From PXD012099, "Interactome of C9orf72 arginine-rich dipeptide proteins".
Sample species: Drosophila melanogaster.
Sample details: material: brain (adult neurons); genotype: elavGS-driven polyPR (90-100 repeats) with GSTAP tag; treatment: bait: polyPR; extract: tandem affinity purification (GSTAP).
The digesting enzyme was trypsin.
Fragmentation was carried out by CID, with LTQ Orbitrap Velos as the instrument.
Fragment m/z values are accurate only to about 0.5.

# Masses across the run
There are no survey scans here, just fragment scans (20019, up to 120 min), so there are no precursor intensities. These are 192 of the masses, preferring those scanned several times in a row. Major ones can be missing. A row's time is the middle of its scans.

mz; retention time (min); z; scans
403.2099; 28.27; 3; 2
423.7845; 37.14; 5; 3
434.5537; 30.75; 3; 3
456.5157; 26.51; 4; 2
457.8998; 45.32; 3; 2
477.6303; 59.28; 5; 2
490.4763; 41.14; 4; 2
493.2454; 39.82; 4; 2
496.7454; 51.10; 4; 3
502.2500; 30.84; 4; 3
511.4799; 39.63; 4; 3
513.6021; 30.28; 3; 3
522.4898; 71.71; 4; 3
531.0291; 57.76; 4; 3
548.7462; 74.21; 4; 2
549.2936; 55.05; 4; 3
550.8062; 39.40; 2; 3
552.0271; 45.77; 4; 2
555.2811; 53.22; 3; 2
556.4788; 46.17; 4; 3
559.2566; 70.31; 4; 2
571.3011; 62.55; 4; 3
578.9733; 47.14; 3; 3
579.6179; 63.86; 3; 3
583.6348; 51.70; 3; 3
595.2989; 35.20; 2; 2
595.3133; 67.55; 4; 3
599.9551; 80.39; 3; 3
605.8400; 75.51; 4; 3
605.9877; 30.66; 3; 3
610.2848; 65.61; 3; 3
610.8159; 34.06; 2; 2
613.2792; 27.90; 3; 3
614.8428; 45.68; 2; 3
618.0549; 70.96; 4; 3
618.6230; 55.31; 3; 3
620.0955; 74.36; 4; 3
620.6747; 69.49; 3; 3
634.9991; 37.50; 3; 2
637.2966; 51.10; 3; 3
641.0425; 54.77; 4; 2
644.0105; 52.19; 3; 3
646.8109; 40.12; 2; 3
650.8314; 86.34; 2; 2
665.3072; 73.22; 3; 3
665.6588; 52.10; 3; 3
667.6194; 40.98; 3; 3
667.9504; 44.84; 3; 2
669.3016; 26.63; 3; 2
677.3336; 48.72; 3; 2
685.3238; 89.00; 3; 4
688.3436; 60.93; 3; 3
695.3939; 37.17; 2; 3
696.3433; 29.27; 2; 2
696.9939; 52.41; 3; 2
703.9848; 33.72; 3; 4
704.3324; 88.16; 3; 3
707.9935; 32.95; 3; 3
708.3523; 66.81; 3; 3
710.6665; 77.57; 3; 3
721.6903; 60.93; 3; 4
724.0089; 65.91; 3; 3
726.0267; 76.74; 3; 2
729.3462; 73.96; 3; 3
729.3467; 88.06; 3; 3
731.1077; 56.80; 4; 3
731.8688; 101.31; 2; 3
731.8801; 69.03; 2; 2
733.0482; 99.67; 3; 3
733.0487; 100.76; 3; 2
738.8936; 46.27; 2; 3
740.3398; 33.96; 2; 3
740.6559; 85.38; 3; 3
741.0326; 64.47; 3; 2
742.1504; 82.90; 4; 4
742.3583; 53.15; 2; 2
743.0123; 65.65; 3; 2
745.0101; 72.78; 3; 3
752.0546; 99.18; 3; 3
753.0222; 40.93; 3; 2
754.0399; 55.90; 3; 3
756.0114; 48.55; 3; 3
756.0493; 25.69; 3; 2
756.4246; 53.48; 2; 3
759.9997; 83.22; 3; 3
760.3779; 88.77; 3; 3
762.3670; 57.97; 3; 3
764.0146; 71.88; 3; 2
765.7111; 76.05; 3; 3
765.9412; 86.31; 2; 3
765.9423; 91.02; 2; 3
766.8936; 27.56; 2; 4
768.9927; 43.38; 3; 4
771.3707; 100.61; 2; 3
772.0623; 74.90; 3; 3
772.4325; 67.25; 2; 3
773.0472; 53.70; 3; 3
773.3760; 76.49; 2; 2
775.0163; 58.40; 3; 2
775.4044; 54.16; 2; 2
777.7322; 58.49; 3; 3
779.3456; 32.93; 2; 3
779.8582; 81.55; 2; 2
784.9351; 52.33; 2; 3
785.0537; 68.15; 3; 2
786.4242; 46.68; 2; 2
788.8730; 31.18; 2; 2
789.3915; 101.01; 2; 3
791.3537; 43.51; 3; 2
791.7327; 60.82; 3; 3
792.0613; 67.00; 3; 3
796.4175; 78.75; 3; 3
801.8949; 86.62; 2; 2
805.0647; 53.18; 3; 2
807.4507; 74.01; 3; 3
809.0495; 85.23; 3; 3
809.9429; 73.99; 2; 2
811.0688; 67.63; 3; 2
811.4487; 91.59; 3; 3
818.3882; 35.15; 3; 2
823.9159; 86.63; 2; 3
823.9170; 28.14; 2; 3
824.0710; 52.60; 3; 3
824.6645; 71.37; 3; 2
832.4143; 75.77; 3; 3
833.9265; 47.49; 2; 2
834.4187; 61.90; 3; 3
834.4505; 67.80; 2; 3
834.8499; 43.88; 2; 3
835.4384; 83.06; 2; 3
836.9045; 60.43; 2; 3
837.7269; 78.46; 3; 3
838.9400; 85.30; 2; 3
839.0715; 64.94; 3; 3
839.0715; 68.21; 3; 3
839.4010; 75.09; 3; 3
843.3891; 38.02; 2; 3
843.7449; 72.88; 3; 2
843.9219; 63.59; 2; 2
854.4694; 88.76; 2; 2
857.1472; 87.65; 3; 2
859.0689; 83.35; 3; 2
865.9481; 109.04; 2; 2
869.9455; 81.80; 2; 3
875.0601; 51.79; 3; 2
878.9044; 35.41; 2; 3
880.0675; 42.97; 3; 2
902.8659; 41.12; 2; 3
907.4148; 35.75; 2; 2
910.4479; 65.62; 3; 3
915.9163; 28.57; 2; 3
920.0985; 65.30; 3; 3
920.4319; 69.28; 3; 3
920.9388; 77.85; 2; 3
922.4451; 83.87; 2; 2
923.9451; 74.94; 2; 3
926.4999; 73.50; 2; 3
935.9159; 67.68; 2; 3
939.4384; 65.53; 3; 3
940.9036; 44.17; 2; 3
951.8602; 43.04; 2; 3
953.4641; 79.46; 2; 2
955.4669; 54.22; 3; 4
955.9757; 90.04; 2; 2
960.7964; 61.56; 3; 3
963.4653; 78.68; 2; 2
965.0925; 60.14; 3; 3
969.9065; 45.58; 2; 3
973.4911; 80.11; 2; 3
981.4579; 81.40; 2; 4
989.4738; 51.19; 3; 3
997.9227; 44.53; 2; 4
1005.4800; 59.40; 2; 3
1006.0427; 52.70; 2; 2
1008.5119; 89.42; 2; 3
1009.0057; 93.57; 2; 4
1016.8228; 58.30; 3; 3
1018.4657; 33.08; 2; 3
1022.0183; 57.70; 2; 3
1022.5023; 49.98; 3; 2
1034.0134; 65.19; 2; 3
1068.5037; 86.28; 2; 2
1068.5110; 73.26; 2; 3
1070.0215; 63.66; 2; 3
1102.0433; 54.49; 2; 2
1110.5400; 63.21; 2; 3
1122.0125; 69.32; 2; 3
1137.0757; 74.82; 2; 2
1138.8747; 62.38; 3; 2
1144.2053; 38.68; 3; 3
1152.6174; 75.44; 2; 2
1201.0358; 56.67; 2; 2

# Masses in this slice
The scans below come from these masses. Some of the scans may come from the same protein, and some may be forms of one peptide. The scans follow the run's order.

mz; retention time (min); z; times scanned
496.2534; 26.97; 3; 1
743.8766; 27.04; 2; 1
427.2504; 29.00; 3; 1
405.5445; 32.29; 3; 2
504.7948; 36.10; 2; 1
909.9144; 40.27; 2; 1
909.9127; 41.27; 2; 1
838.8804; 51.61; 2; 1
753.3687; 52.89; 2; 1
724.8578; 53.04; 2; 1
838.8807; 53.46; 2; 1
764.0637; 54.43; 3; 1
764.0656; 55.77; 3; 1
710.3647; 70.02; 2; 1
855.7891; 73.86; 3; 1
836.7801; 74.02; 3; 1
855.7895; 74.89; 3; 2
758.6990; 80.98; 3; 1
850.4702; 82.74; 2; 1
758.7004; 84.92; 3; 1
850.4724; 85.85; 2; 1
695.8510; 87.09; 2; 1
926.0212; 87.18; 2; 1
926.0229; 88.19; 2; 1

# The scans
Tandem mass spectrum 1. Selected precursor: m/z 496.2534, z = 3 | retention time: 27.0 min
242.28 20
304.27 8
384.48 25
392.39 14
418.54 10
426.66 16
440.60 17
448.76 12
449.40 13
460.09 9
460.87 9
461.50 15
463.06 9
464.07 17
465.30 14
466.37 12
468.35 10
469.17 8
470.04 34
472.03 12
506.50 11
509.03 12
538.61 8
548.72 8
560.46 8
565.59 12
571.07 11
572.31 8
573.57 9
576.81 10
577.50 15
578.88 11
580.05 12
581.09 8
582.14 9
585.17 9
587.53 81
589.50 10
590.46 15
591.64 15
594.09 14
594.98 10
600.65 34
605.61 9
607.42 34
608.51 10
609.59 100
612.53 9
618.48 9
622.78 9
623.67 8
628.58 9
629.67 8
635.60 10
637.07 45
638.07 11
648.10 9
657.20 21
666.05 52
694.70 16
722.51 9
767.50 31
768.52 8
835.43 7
Marked peaks: y4 392.39; y6 +QS 607.42; y8 +DL 835.43; y8++ 418.54; y13++ 694.70; b7 767.50; b7++ 384.48; b10++ +LQS 548.72; y6 isotope 608.51; b7 isotope 768.52
Potential peptides:
1) VISH(cam)ASDLQSSASK (doubtful)
2) (cam)-VISHASDLQSSASK (doubtful)
3) VISHASD(cam)LQSSASK (doubtful)
The doubt is over which residue is modified.
Source protein: Pyruvate carboxylase (Pcb, Q0E9E2), if the peptide is right

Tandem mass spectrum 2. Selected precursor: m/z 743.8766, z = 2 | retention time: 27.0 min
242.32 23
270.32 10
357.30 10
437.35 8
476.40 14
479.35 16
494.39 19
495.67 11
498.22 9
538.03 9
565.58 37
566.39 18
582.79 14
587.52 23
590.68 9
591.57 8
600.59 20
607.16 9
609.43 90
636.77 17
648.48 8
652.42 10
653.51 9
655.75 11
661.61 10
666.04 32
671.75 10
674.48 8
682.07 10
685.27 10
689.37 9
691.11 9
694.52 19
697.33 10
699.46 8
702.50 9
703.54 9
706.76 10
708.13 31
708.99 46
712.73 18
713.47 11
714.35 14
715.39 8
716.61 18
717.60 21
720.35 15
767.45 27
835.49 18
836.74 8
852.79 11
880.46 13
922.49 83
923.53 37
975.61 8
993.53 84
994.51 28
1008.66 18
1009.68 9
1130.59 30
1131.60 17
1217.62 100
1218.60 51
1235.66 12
Marked peaks: y5 479.35; y7 +LQ 720.35; y8 +D 835.49; y9 +S 922.49; y10 +A 993.53; y11 +H 1130.59; y12 +S 1217.62; y12++ 609.43; y13++ +I 666.04; b2 +(cam)-VI 270.32; b3 +S 357.30; b4 +H 494.39; b6 +AS 652.42; b7 +D 767.45; b8 +L 880.46; b9 +Q 1008.66; b4-H2O 476.40; b12-H2O 1235.66; a2 242.32; y9 isotope 923.53; y10 isotope 994.51; b9 isotope 1009.68; y11 isotope 1131.60; y12 isotope 1218.60
Potential peptides:
1) (cam)-VISHASDLQSSASK (leaning)
Source protein: Pyruvate carboxylase (Pcb, Q0E9E2), if the peptide is right

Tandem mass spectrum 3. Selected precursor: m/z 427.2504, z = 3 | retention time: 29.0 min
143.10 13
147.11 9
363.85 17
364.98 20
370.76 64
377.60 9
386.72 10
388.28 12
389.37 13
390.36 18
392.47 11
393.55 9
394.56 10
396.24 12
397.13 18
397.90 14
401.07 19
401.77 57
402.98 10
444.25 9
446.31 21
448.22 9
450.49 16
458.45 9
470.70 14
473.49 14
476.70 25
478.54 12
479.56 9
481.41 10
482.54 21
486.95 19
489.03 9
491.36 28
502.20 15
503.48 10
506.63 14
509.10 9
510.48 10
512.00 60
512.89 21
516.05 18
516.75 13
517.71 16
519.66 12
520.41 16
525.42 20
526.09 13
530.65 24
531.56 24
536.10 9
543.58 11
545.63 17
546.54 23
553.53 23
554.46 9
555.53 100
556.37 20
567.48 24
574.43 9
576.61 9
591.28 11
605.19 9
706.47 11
Marked peaks: y1 +K 147.11; y4 +EAV 446.31; y5 +K 574.43; y7++ +LD 401.77; y8++ +I 458.45; y9++ +H(cam) 555.53; y9+++ 370.76; b5 591.28; b6 +D 706.47; b8++ +KE 482.54; b10++ +AV 567.48; a2 143.10
Potential peptides:
1) AVH(cam)ILDKEAVK (fairly confident)
Source protein: Pyruvate carboxylase (Pcb, Q0E9E2)

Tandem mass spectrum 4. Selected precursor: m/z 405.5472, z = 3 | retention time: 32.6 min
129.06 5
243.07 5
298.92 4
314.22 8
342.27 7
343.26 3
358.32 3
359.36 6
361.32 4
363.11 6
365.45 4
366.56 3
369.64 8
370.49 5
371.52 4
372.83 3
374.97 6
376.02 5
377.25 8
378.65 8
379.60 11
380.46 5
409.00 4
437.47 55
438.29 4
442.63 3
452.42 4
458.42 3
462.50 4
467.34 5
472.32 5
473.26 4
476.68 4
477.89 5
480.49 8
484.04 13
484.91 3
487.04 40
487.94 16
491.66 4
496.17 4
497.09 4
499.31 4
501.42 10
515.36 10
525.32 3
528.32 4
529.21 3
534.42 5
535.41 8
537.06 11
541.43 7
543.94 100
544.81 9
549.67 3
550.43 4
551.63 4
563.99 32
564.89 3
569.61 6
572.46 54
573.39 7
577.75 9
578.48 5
Marked peaks: no ion series assigned
Potential peptides: none found

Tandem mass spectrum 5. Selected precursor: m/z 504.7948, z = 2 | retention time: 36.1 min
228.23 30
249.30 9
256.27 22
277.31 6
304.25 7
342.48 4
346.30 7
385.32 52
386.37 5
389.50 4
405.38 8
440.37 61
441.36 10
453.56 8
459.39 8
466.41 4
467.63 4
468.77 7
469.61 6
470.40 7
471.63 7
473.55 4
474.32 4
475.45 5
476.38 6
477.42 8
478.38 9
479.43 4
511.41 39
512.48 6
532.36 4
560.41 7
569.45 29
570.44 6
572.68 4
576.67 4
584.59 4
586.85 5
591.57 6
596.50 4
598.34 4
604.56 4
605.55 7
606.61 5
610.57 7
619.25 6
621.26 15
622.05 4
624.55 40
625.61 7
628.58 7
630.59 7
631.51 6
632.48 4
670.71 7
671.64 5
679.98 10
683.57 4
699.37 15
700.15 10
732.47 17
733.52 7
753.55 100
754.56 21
Marked peaks: y4 440.37; y5 +A 511.41; y6 +I 624.55; y7 +E 753.55; b2 +(cam)-VV 256.27; b3 +E 385.32; b5 +IA 569.45; a2 228.23; b3 isotope 386.37; y4 isotope 441.36; y5 isotope 512.48; b5 isotope 570.44; y6 isotope 625.61; y7 isotope 754.56
Potential peptides:
1) (cam)-VVEIAPAPR (tentative)
Source protein: Pyruvate carboxylase (Pcb, Q0E9E2), if the peptide is right

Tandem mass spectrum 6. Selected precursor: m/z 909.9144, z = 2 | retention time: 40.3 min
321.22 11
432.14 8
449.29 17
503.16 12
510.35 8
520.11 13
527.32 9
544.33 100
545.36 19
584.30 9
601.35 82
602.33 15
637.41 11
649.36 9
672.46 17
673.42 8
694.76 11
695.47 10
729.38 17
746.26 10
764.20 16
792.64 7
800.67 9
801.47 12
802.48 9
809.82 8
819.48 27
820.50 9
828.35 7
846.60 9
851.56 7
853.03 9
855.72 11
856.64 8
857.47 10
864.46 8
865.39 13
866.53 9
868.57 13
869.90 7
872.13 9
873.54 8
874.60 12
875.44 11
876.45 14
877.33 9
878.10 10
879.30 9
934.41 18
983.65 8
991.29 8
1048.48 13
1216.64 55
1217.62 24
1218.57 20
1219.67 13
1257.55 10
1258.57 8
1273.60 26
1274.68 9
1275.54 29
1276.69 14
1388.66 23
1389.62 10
Marked peaks: no ion series assigned
Potential peptides: unassigned

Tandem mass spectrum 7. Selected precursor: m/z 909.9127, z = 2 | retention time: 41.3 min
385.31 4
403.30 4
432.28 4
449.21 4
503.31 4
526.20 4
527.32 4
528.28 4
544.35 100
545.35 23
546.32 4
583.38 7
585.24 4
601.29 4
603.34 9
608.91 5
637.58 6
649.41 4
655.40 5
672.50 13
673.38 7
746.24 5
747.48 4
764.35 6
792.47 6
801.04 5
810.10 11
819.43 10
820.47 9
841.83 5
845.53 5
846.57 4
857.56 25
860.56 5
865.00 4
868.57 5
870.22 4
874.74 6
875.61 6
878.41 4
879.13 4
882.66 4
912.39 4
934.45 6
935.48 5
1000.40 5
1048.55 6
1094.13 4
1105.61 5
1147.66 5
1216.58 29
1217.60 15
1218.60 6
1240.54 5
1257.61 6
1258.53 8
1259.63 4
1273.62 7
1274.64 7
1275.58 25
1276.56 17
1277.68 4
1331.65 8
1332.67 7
Marked peaks: no ion series assigned
Potential peptides: no confident match

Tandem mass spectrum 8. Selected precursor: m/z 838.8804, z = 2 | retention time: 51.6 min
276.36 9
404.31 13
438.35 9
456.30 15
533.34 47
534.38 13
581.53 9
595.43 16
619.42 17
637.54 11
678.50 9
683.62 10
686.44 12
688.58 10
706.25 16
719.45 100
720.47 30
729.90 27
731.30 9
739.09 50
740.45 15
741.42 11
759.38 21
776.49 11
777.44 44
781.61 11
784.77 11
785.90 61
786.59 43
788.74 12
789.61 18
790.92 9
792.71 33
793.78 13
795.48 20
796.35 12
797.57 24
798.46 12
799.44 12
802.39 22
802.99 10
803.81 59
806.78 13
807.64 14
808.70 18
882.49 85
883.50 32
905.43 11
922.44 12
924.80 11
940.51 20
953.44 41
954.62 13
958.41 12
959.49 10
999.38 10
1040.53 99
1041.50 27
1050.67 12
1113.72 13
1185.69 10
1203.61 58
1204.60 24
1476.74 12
Marked peaks: y2 +TR 276.36; y3 +Q 404.31; y4 +E 533.34; y5 +W 719.45; y6 +Y 882.49; y7 +A 953.44; y8 +S 1040.53; y9 +Y 1203.61; y11 +SE(cam) 1476.74; y11++ 739.09; b7 795.48; b8 +Y 958.41; b4-H2O 456.30; b5-H2O 619.42; b7-H2O 777.44; b8-H2O 940.51; y4 isotope 534.38; y5 isotope 720.47; b7 isotope 796.35; y6 isotope 883.50; y7 isotope 954.62; y8 isotope 1041.50; y9 isotope 1204.60
Potential peptides:
1) TVSE(cam)YSAYWEQTR (leaning)
Source protein: Pyruvate carboxylase (Pcb, Q0E9E2), if the peptide is right

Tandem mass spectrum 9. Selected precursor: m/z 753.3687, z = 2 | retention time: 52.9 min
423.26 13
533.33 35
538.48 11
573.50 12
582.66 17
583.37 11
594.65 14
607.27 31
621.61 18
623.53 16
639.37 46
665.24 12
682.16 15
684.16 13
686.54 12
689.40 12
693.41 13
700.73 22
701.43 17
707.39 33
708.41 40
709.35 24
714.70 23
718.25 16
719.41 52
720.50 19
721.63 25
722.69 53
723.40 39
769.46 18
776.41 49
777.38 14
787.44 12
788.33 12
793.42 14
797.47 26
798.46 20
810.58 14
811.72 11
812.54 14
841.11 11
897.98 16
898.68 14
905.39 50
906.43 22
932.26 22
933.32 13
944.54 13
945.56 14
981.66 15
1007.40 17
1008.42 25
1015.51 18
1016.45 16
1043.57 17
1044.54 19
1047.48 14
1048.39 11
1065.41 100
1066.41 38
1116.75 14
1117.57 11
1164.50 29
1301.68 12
Marked peaks: y6 719.41; y7 +G 776.41; y8 +E 905.39; y9 +C(cam) 1065.41; y9++ 533.33; y10 +V 1164.50; y11++ +L 639.37; b7 787.44; y9-H2O 1047.48; b4-H2O 423.26; y6 isotope 720.50; y7 isotope 777.38; y8 isotope 906.43; y9 isotope 1066.41
Potential peptides:
1) EVLVC(cam)EGPE(cam)AFAK (tentative)
2) EVLVC(cam)EGPEAFAK(cam) (doubtful)
The doubt is over which residue is modified.
Source protein: Pyruvate carboxylase (Pcb, Q0E9E2), if the peptide is right

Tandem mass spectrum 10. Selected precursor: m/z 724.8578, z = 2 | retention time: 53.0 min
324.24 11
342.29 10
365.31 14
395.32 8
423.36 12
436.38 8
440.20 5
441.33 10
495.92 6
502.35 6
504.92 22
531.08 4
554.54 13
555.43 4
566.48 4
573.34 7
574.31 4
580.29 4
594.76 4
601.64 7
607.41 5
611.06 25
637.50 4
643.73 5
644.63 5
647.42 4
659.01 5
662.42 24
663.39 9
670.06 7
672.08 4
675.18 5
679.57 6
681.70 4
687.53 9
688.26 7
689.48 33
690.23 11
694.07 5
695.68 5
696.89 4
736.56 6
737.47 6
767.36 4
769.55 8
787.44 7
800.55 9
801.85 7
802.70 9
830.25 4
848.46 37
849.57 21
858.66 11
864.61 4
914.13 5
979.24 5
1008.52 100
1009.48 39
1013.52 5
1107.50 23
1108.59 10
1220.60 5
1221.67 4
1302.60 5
Marked peaks: y3 +FAK 365.31; y4 +A 436.38; y6 +PE 662.42; y8 +EG 848.46; y9 +C(cam) 1008.52; y9++ 504.92; y10 +V 1107.50; y10++ 554.54; y11 +L 1220.60; y11++ 611.06; b3 +EVL 342.29; b4 +V 441.33; b7 +C(cam)EG 787.44; b9 +PE 1013.52; b12 +AFA 1302.60; b3-H2O 324.24; b4-H2O 423.36; b7-H2O 769.55; a5 573.34; y6 isotope 663.39; y8 isotope 849.57; y9 isotope 1009.48; y10 isotope 1108.59; y11 isotope 1221.67
Potential peptides:
1) EVLVC(cam)EGPEAFAK (confident)
Source protein: Pyruvate carboxylase (Pcb, Q0E9E2)

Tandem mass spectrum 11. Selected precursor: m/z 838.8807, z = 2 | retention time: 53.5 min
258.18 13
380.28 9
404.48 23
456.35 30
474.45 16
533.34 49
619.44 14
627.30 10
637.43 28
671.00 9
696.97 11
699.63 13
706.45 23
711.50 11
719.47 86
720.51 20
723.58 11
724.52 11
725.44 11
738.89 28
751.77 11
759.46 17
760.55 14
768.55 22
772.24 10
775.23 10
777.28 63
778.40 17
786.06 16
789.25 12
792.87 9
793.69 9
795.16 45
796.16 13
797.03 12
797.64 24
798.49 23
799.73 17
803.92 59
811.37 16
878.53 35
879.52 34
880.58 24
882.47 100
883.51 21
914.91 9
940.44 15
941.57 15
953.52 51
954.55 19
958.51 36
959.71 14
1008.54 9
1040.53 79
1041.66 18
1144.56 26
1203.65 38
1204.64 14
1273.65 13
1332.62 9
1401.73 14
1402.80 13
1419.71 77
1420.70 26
Marked peaks: y4 533.34; y5 +W 719.47; y6 +Y 882.47; y7 +A 953.52; y8 +S 1040.53; y9 +Y 1203.65; y10 +E 1332.62; y11 +S 1419.71; b2 +(cam)-TV 258.18; b5 +SEY 637.43; b8 +SAY 958.51; b9 +W 1144.56; b10 +E 1273.65; b11 +Q 1401.73; b4-H2O 456.35; b5-H2O 619.44; b6-H2O 706.45; b8-H2O 940.44; y5 isotope 720.51; y6 isotope 883.51; y7 isotope 954.55; y8 isotope 1041.66; y9 isotope 1204.64; b11 isotope 1402.80; y11 isotope 1420.70
Potential peptides:
1) (cam)-TVSEYSAYWEQTR (leaning)
Source protein: Pyruvate carboxylase (Pcb, Q0E9E2), if the peptide is right

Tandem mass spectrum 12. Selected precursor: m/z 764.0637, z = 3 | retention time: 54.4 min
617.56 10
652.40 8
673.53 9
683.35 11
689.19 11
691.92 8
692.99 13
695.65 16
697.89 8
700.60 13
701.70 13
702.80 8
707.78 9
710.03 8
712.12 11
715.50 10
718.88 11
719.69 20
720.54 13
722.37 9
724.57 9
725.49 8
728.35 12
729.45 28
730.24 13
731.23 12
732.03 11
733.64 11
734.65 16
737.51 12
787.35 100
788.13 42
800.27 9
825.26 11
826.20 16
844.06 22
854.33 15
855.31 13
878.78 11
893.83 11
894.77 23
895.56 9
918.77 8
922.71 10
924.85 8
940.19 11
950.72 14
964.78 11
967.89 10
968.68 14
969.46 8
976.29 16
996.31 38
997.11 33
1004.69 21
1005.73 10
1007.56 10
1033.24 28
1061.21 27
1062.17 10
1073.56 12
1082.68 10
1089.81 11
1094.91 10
Marked peaks: y10++ 617.56; y13++ +PEL 787.35; y17++ 996.31
Potential peptides:
1) VAEGM(ox)TLPELGYTQD(cam)KIVPR (doubtful)
2) VAEGM(ox)TLPELGYTQDK(cam)IVPR (doubtful)
3) VAEGM(ox)TLPE(cam)LGYTQDKIVPR (doubtful)
The doubt is over which residue is modified.
Source protein: Pyruvate carboxylase (Pcb, Q0E9E2), if the peptide is right

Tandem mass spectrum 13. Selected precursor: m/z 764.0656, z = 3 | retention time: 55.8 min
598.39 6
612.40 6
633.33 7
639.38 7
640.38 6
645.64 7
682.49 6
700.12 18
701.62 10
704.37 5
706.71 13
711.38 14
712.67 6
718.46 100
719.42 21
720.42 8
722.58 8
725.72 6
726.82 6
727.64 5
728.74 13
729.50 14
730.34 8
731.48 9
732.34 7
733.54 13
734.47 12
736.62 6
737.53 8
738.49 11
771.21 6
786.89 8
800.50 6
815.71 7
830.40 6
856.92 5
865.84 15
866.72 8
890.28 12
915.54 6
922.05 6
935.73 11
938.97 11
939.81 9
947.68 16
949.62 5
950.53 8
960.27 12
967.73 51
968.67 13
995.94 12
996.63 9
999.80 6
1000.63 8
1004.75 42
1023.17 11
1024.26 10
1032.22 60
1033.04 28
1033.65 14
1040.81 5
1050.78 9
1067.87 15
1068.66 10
Marked peaks: no ion series assigned
Potential peptides: unassigned

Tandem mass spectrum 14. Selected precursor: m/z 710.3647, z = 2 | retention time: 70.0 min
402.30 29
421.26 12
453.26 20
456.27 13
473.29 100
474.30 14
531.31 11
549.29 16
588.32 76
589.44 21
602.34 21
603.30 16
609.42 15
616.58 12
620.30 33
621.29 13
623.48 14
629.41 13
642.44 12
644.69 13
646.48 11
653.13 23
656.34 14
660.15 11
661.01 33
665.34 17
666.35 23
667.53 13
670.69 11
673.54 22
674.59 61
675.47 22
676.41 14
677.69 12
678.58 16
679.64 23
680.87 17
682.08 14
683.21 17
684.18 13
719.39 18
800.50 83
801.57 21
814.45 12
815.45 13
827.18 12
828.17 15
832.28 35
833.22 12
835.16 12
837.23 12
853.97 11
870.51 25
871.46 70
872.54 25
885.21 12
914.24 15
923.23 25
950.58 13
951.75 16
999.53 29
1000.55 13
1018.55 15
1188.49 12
Marked peaks: no ion series assigned
Potential peptides: unidentified

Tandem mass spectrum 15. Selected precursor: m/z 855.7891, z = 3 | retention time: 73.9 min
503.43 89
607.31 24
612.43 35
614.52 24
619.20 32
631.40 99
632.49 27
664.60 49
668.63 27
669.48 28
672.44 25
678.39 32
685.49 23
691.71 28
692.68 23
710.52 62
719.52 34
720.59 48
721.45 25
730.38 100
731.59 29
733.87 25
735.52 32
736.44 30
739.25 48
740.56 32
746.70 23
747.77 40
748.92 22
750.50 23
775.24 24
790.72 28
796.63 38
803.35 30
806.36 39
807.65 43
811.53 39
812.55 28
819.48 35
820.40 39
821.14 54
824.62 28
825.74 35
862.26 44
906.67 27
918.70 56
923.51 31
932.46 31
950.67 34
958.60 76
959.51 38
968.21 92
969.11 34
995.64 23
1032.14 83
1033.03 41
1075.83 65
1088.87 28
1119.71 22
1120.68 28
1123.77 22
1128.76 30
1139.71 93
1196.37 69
Marked peaks: y4 503.43; y5 +Q 631.40; y6 +V 730.38; y8 +DL 958.60; y10 +GI 1128.76; b5 607.31; b10++ 612.43; b12++ +IT 719.52; b15++ +GID 862.26; b16++ +L 918.70; b17++ +V 968.21; b18++ +Q 1032.14; b19++ +S 1075.83; b20++ +Q 1139.71; b21++ +I 1196.37; y5 isotope 632.49; y8 isotope 959.51
Potential peptides:
1) LQVEHTVTE(cam)EITGIDLVQSQIR (doubtful)
2) (cam)-LQVEHTVTEEITGIDLVQSQIR (doubtful)
3) LQVEHTVTEE(cam)ITGIDLVQSQIR (doubtful)
4) LQVEH(cam)TVTEEITGIDLVQSQIR (doubtful)
The doubt is over which residue is modified.
Source protein: Pyruvate carboxylase (Pcb, Q0E9E2), if the peptide is right

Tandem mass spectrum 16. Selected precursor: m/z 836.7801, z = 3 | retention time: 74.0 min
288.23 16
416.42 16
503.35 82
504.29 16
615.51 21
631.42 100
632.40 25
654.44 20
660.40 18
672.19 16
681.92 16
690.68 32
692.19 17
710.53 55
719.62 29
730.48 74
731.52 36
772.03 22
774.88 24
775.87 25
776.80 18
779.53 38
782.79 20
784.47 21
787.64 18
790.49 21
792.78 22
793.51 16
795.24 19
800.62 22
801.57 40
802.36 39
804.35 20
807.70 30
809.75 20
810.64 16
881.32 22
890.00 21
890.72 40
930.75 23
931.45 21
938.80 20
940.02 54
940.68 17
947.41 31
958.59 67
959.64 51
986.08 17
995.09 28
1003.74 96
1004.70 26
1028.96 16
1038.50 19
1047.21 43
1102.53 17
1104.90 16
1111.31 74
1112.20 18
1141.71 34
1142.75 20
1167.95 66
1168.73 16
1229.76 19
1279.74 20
Marked peaks: y2 +IR 288.23; y3 +Q 416.42; y4 +S 503.35; y5 +Q 631.42; y6 +V 730.48; y8 +DL 958.59; y11 +TGI 1229.76; y11++ 615.51; y12++ +I 672.19; b11 1279.74; b12++ +T 690.68; b13++ +G 719.62; b14++ +I 775.87; b16++ +DL 890.00; b18++ +VQ 1003.74; b19++ +S 1047.21; b20++ +Q 1111.31; b21++ +I 1167.95; b7-NH3 790.49; b12-H2O++ 681.92; b13-H2O++ 710.53; b17-H2O++ 930.75; y4 isotope 504.29; y5 isotope 632.40; y6 isotope 731.52; y8 isotope 959.64
Potential peptides:
1) LQVEHTVTEEITGIDLVQSQIR (confident)
Source protein: Pyruvate carboxylase (Pcb, Q0E9E2)

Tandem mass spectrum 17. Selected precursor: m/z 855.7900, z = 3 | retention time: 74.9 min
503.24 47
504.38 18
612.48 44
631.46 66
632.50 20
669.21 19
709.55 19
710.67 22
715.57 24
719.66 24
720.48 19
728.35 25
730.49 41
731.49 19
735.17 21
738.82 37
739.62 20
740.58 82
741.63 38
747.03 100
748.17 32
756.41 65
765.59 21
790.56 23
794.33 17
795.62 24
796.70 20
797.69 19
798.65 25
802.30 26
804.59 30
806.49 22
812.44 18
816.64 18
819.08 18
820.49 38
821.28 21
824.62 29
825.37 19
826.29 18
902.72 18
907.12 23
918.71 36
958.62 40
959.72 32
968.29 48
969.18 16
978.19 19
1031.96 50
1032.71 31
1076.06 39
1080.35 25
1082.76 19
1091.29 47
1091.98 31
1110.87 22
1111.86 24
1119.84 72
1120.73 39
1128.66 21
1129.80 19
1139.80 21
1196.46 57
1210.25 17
Marked peaks: y4 503.24; y5 +Q 631.46; y6 +V 730.49; y8 +DL 958.62; y10 +GI 1128.66; b6 765.59; b10++ 612.48; b11++ +I 669.21; b12++ +T 719.66; b14++ +GI 804.59; b16++ +DL 918.71; b17++ +V 968.29; b18++ +Q 1031.96; b20++ +SQ 1139.80; b21++ +I 1196.46; b14-H2O++ 795.62; y4 isotope 504.38; y5 isotope 632.50; y6 isotope 731.49; y10 isotope 1129.80
Potential peptides:
1) (cam)-LQVEHTVTEEITGIDLVQSQIR (doubtful)
2) LQVEH(cam)TVTEEITGIDLVQSQIR (doubtful)
3) LQVE(cam)HTVTEEITGIDLVQSQIR (doubtful)
The doubt is over which residue is modified.
Source protein: Pyruvate carboxylase (Pcb, Q0E9E2), if the peptide is right

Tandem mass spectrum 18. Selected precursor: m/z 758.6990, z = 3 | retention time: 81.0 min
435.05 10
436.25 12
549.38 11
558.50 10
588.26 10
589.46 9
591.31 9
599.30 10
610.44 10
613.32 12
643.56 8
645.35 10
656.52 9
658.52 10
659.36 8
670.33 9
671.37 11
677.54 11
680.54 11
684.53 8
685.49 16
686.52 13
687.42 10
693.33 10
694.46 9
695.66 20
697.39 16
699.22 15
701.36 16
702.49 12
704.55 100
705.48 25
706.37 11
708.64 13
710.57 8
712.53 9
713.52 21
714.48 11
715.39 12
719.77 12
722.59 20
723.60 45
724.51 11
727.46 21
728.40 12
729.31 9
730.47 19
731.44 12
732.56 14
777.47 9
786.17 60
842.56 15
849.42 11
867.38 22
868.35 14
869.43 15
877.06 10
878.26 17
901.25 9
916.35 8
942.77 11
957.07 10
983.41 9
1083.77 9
Marked peaks: y3 +NFR 436.25; y4 +L 549.38; y11++ 704.55; y12++ +Y 786.17; y13++ +L 842.56; y14++ +A 878.26; y16++ +SA 957.07; b6 591.31; b8 +LY 867.38; b8-H2O 849.42
Potential peptides:
1) DVM(ox)SAALYPQVTND(cam)FLNFR (leaning)
Source protein: Pyruvate carboxylase (Pcb, Q0E9E2), if the peptide is right

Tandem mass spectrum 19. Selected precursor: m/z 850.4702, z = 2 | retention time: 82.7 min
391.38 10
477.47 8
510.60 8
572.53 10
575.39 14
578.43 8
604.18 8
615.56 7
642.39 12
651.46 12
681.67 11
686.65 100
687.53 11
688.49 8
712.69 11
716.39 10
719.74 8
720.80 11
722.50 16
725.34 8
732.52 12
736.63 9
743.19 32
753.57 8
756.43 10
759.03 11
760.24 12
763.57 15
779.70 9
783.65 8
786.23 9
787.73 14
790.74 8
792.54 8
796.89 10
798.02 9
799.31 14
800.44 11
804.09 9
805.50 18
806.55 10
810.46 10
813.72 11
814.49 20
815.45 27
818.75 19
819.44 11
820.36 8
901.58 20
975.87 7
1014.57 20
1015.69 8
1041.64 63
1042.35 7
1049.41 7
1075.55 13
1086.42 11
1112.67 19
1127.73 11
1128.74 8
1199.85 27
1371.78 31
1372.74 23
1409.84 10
Marked peaks: y4 575.39; y6 +VL 787.73; y7 +N 901.58; y8 +L 1014.57; y9 +L 1127.73; y11 +PF 1371.78; y12++ +I 743.19; y11++ or b6 686.65; y8 isotope 1015.69; y9 isotope 1128.74; y11 isotope 1372.74
Potential peptides:
1) TNIPFLLNVLE(cam)NQK (leaning)
Source protein: Pyruvate carboxylase (Pcb, Q0E9E2), if the peptide is right

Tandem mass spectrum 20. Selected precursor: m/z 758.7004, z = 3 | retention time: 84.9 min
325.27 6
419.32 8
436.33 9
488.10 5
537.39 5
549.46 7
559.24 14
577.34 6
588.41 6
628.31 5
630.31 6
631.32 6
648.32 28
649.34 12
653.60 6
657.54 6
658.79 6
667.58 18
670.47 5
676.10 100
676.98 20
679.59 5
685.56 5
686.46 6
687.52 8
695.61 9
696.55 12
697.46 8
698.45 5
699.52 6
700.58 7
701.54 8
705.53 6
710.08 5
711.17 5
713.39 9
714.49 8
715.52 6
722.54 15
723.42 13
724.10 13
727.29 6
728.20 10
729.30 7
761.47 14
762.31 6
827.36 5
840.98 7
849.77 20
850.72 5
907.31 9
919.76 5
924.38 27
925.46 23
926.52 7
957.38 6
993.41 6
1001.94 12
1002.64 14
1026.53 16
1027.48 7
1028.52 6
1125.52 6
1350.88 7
Marked peaks: y3 +NFR 436.33; y4 +L 549.46; y5 +F 696.55; y8 +TND 1026.53; y9 +V 1125.52; y11 +PQ 1350.88; y11++ 676.10; y14++ +ALY 849.77; y17++ +M(ox)SA 1001.94; b5 577.34; b6 +A 648.32; b7 +L 761.47; b8 +Y 924.38; b5-H2O 559.24; b6-H2O 630.31; b6 isotope 649.34; b7 isotope 762.31; y8 isotope 1027.48
Potential peptides:
1) (cam)-DVM(ox)SAALYPQVTNDFLNFR (leaning)
2) D(cam)VM(ox)SAALYPQVTNDFLNFR (doubtful)
The doubt is over which residue is modified.
Source protein: Pyruvate carboxylase (Pcb, Q0E9E2), if the peptide is right

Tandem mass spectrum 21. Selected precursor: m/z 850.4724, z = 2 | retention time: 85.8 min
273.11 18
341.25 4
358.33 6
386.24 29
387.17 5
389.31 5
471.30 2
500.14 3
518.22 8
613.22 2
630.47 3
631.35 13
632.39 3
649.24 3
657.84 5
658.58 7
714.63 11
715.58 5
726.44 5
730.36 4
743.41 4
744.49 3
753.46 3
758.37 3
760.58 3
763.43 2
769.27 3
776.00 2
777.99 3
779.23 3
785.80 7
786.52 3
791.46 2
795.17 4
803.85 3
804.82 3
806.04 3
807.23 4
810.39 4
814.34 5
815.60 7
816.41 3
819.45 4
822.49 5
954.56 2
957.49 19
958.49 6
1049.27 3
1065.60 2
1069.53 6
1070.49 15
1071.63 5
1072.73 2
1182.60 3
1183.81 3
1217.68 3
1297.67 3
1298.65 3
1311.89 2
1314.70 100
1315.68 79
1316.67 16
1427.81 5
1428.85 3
Marked peaks: y3 +NQK 389.31; y4 +E 518.22; y5 +L 631.35; y6 +V 730.36; y8 +LN 957.49; y9 +L 1070.49; y10 +F 1217.68; y11 +P 1314.70; y11++ 657.84; y12 +I 1427.81; y12++ 714.63; b2 +(cam)-TN 273.11; b3 +I 386.24; b6 +PFL 743.41; b9 +LNV 1069.53; b10 +L 1182.60; y4-H2O 500.14; y11-NH3 1297.67; b6-NH3 726.44; a3 358.33; b3 isotope 387.17; y5 isotope 632.39; y8 isotope 958.49; y9 isotope 1071.63; y11-NH3 isotope 1298.65; y11 isotope 1315.68; y12 isotope 1428.85
Potential peptides:
1) (cam)-TNIPFLLNVLENQK (leaning)
Source protein: Pyruvate carboxylase (Pcb, Q0E9E2), if the peptide is right

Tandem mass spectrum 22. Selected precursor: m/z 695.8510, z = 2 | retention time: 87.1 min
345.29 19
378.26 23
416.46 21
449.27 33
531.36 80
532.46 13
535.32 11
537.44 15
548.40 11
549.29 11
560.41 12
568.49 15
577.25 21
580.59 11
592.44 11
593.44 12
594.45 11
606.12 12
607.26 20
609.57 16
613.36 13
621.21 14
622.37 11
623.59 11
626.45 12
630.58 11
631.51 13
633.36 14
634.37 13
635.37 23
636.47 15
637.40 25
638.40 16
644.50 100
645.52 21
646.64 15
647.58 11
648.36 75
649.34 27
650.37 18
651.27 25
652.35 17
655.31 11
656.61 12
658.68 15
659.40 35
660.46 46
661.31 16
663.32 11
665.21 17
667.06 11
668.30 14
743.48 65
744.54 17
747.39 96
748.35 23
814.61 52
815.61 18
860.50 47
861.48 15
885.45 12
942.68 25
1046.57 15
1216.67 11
Marked peaks: y3 +GLR 345.29; y4 +A 416.46; y5 +D 531.36; y6 +I 644.50; y7 +V 743.48; y8 +A 814.61; y9 +Q 942.68; b3 +(fo)-SDF 378.26; b4 +A 449.27; b5 +Q 577.25; b6 +A 648.36; b7 +V 747.39; b8 +I 860.50; b10 +DA 1046.57; b12 +GL 1216.67; y6-H2O 626.45; y5 isotope 532.46; y6 isotope 645.52; b6 isotope 649.34; y7 isotope 744.54; b7 isotope 748.35; y8 isotope 815.61; b8 isotope 861.48
Potential peptides:
1) (fo)-SDFAQAVIDAGLR (fairly confident)
Source protein: Pyruvate carboxylase (Pcb, Q0E9E2)

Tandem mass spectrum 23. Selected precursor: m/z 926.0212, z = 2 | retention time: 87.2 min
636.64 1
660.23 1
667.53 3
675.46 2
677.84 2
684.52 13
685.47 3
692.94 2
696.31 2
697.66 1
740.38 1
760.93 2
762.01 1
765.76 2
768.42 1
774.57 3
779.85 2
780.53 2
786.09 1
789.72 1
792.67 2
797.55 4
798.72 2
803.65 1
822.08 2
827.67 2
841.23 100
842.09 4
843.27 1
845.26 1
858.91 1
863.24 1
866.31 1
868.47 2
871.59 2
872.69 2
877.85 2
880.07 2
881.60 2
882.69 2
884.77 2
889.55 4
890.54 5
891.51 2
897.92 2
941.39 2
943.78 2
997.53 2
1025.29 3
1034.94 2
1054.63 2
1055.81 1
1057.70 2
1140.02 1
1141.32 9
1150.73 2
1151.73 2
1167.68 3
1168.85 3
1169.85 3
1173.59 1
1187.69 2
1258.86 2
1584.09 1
Marked peaks: y5 684.52; y6 +I 797.55; y9 +YLN 1187.69; y14++ 841.23; b11 1167.68; y5-NH3 667.53; y9-H2O 1169.85; b11-NH3 1150.73; y5 isotope 685.47; y6 isotope 798.72; b11-NH3 isotope 1151.73; b11 isotope 1168.85
Potential peptides:
1) GLPPVEAYLNIPE(cam)LIR (leaning)
Source protein: Pyruvate carboxylase (Pcb, Q0E9E2), if the peptide is right

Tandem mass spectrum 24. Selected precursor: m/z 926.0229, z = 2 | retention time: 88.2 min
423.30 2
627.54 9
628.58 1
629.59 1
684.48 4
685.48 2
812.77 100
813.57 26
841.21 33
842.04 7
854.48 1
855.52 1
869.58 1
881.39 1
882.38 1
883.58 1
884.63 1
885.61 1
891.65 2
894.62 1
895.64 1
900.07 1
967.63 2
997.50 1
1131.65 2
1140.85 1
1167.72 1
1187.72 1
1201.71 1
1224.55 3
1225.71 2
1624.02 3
Marked peaks: y5 627.54; y8 +LNI 967.63; y14 1624.02; y14++ 812.77; b11 1224.55; y5 isotope 628.58; b11 isotope 1225.71
Potential peptides:
1) (cam)-GLPPVEAYLNIPELIR (doubtful)
Source protein: Pyruvate carboxylase (Pcb, Q0E9E2), if the peptide is right

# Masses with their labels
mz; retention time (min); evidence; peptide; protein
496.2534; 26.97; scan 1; VISH(cam)ASDLQSSASK (only a guess); Pcb, if the peptide is right
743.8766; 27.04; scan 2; (cam)-VISHASDLQSSASK (uncertain); Pcb, if the peptide is right
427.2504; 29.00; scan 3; AVH(cam)ILDKEAVK; Pcb
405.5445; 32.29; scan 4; no label; -
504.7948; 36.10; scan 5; (cam)-VVEIAPAPR (uncertain); Pcb, if the peptide is right
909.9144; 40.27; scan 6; no label; -
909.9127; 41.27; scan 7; no label; -
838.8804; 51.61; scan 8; TVSE(cam)YSAYWEQTR (uncertain); Pcb, if the peptide is right
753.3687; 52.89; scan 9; EVLVC(cam)EGPE(cam)AFAK (uncertain); Pcb, if the peptide is right
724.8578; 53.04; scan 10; EVLVC(cam)EGPEAFAK; Pcb
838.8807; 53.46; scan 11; (cam)-TVSEYSAYWEQTR (uncertain); Pcb, if the peptide is right
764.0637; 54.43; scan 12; VAEGM(ox)TLPELGYTQD(cam)KIVPR (only a guess); Pcb, if the peptide is right
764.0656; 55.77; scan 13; no label; -
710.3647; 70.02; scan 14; no label; -
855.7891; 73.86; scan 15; LQVEHTVTE(cam)EITGIDLVQSQIR (only a guess); Pcb, if the peptide is right
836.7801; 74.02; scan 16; LQVEHTVTEEITGIDLVQSQIR; Pcb
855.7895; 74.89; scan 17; (cam)-LQVEHTVTEEITGIDLVQSQIR (only a guess); Pcb, if the peptide is right
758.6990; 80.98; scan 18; DVM(ox)SAALYPQVTND(cam)FLNFR (uncertain); Pcb, if the peptide is right
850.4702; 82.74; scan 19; TNIPFLLNVLE(cam)NQK (uncertain); Pcb, if the peptide is right
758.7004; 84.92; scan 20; (cam)-DVM(ox)SAALYPQVTNDFLNFR (uncertain); Pcb, if the peptide is right
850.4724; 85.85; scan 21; (cam)-TNIPFLLNVLENQK (uncertain); Pcb, if the peptide is right
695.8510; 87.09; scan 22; (fo)-SDFAQAVIDAGLR; Pcb
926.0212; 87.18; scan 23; GLPPVEAYLNIPE(cam)LIR (uncertain); Pcb, if the peptide is right
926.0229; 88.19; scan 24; (cam)-GLPPVEAYLNIPELIR (only a guess); Pcb, if the peptide is right

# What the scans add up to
- Scans 3, 10, 16 and 22: 4 peptides of Pyruvate carboxylase (Pcb, Q0E9E2). These scans cover residues 127-139, 331-352, 562-574 and 1105-1115 of its 1197 residues. Scans 1, 2, 5, 8, 9, 11, 12, 15, 17, 18, 19, 20, 21, 23 and 24 may belong here too.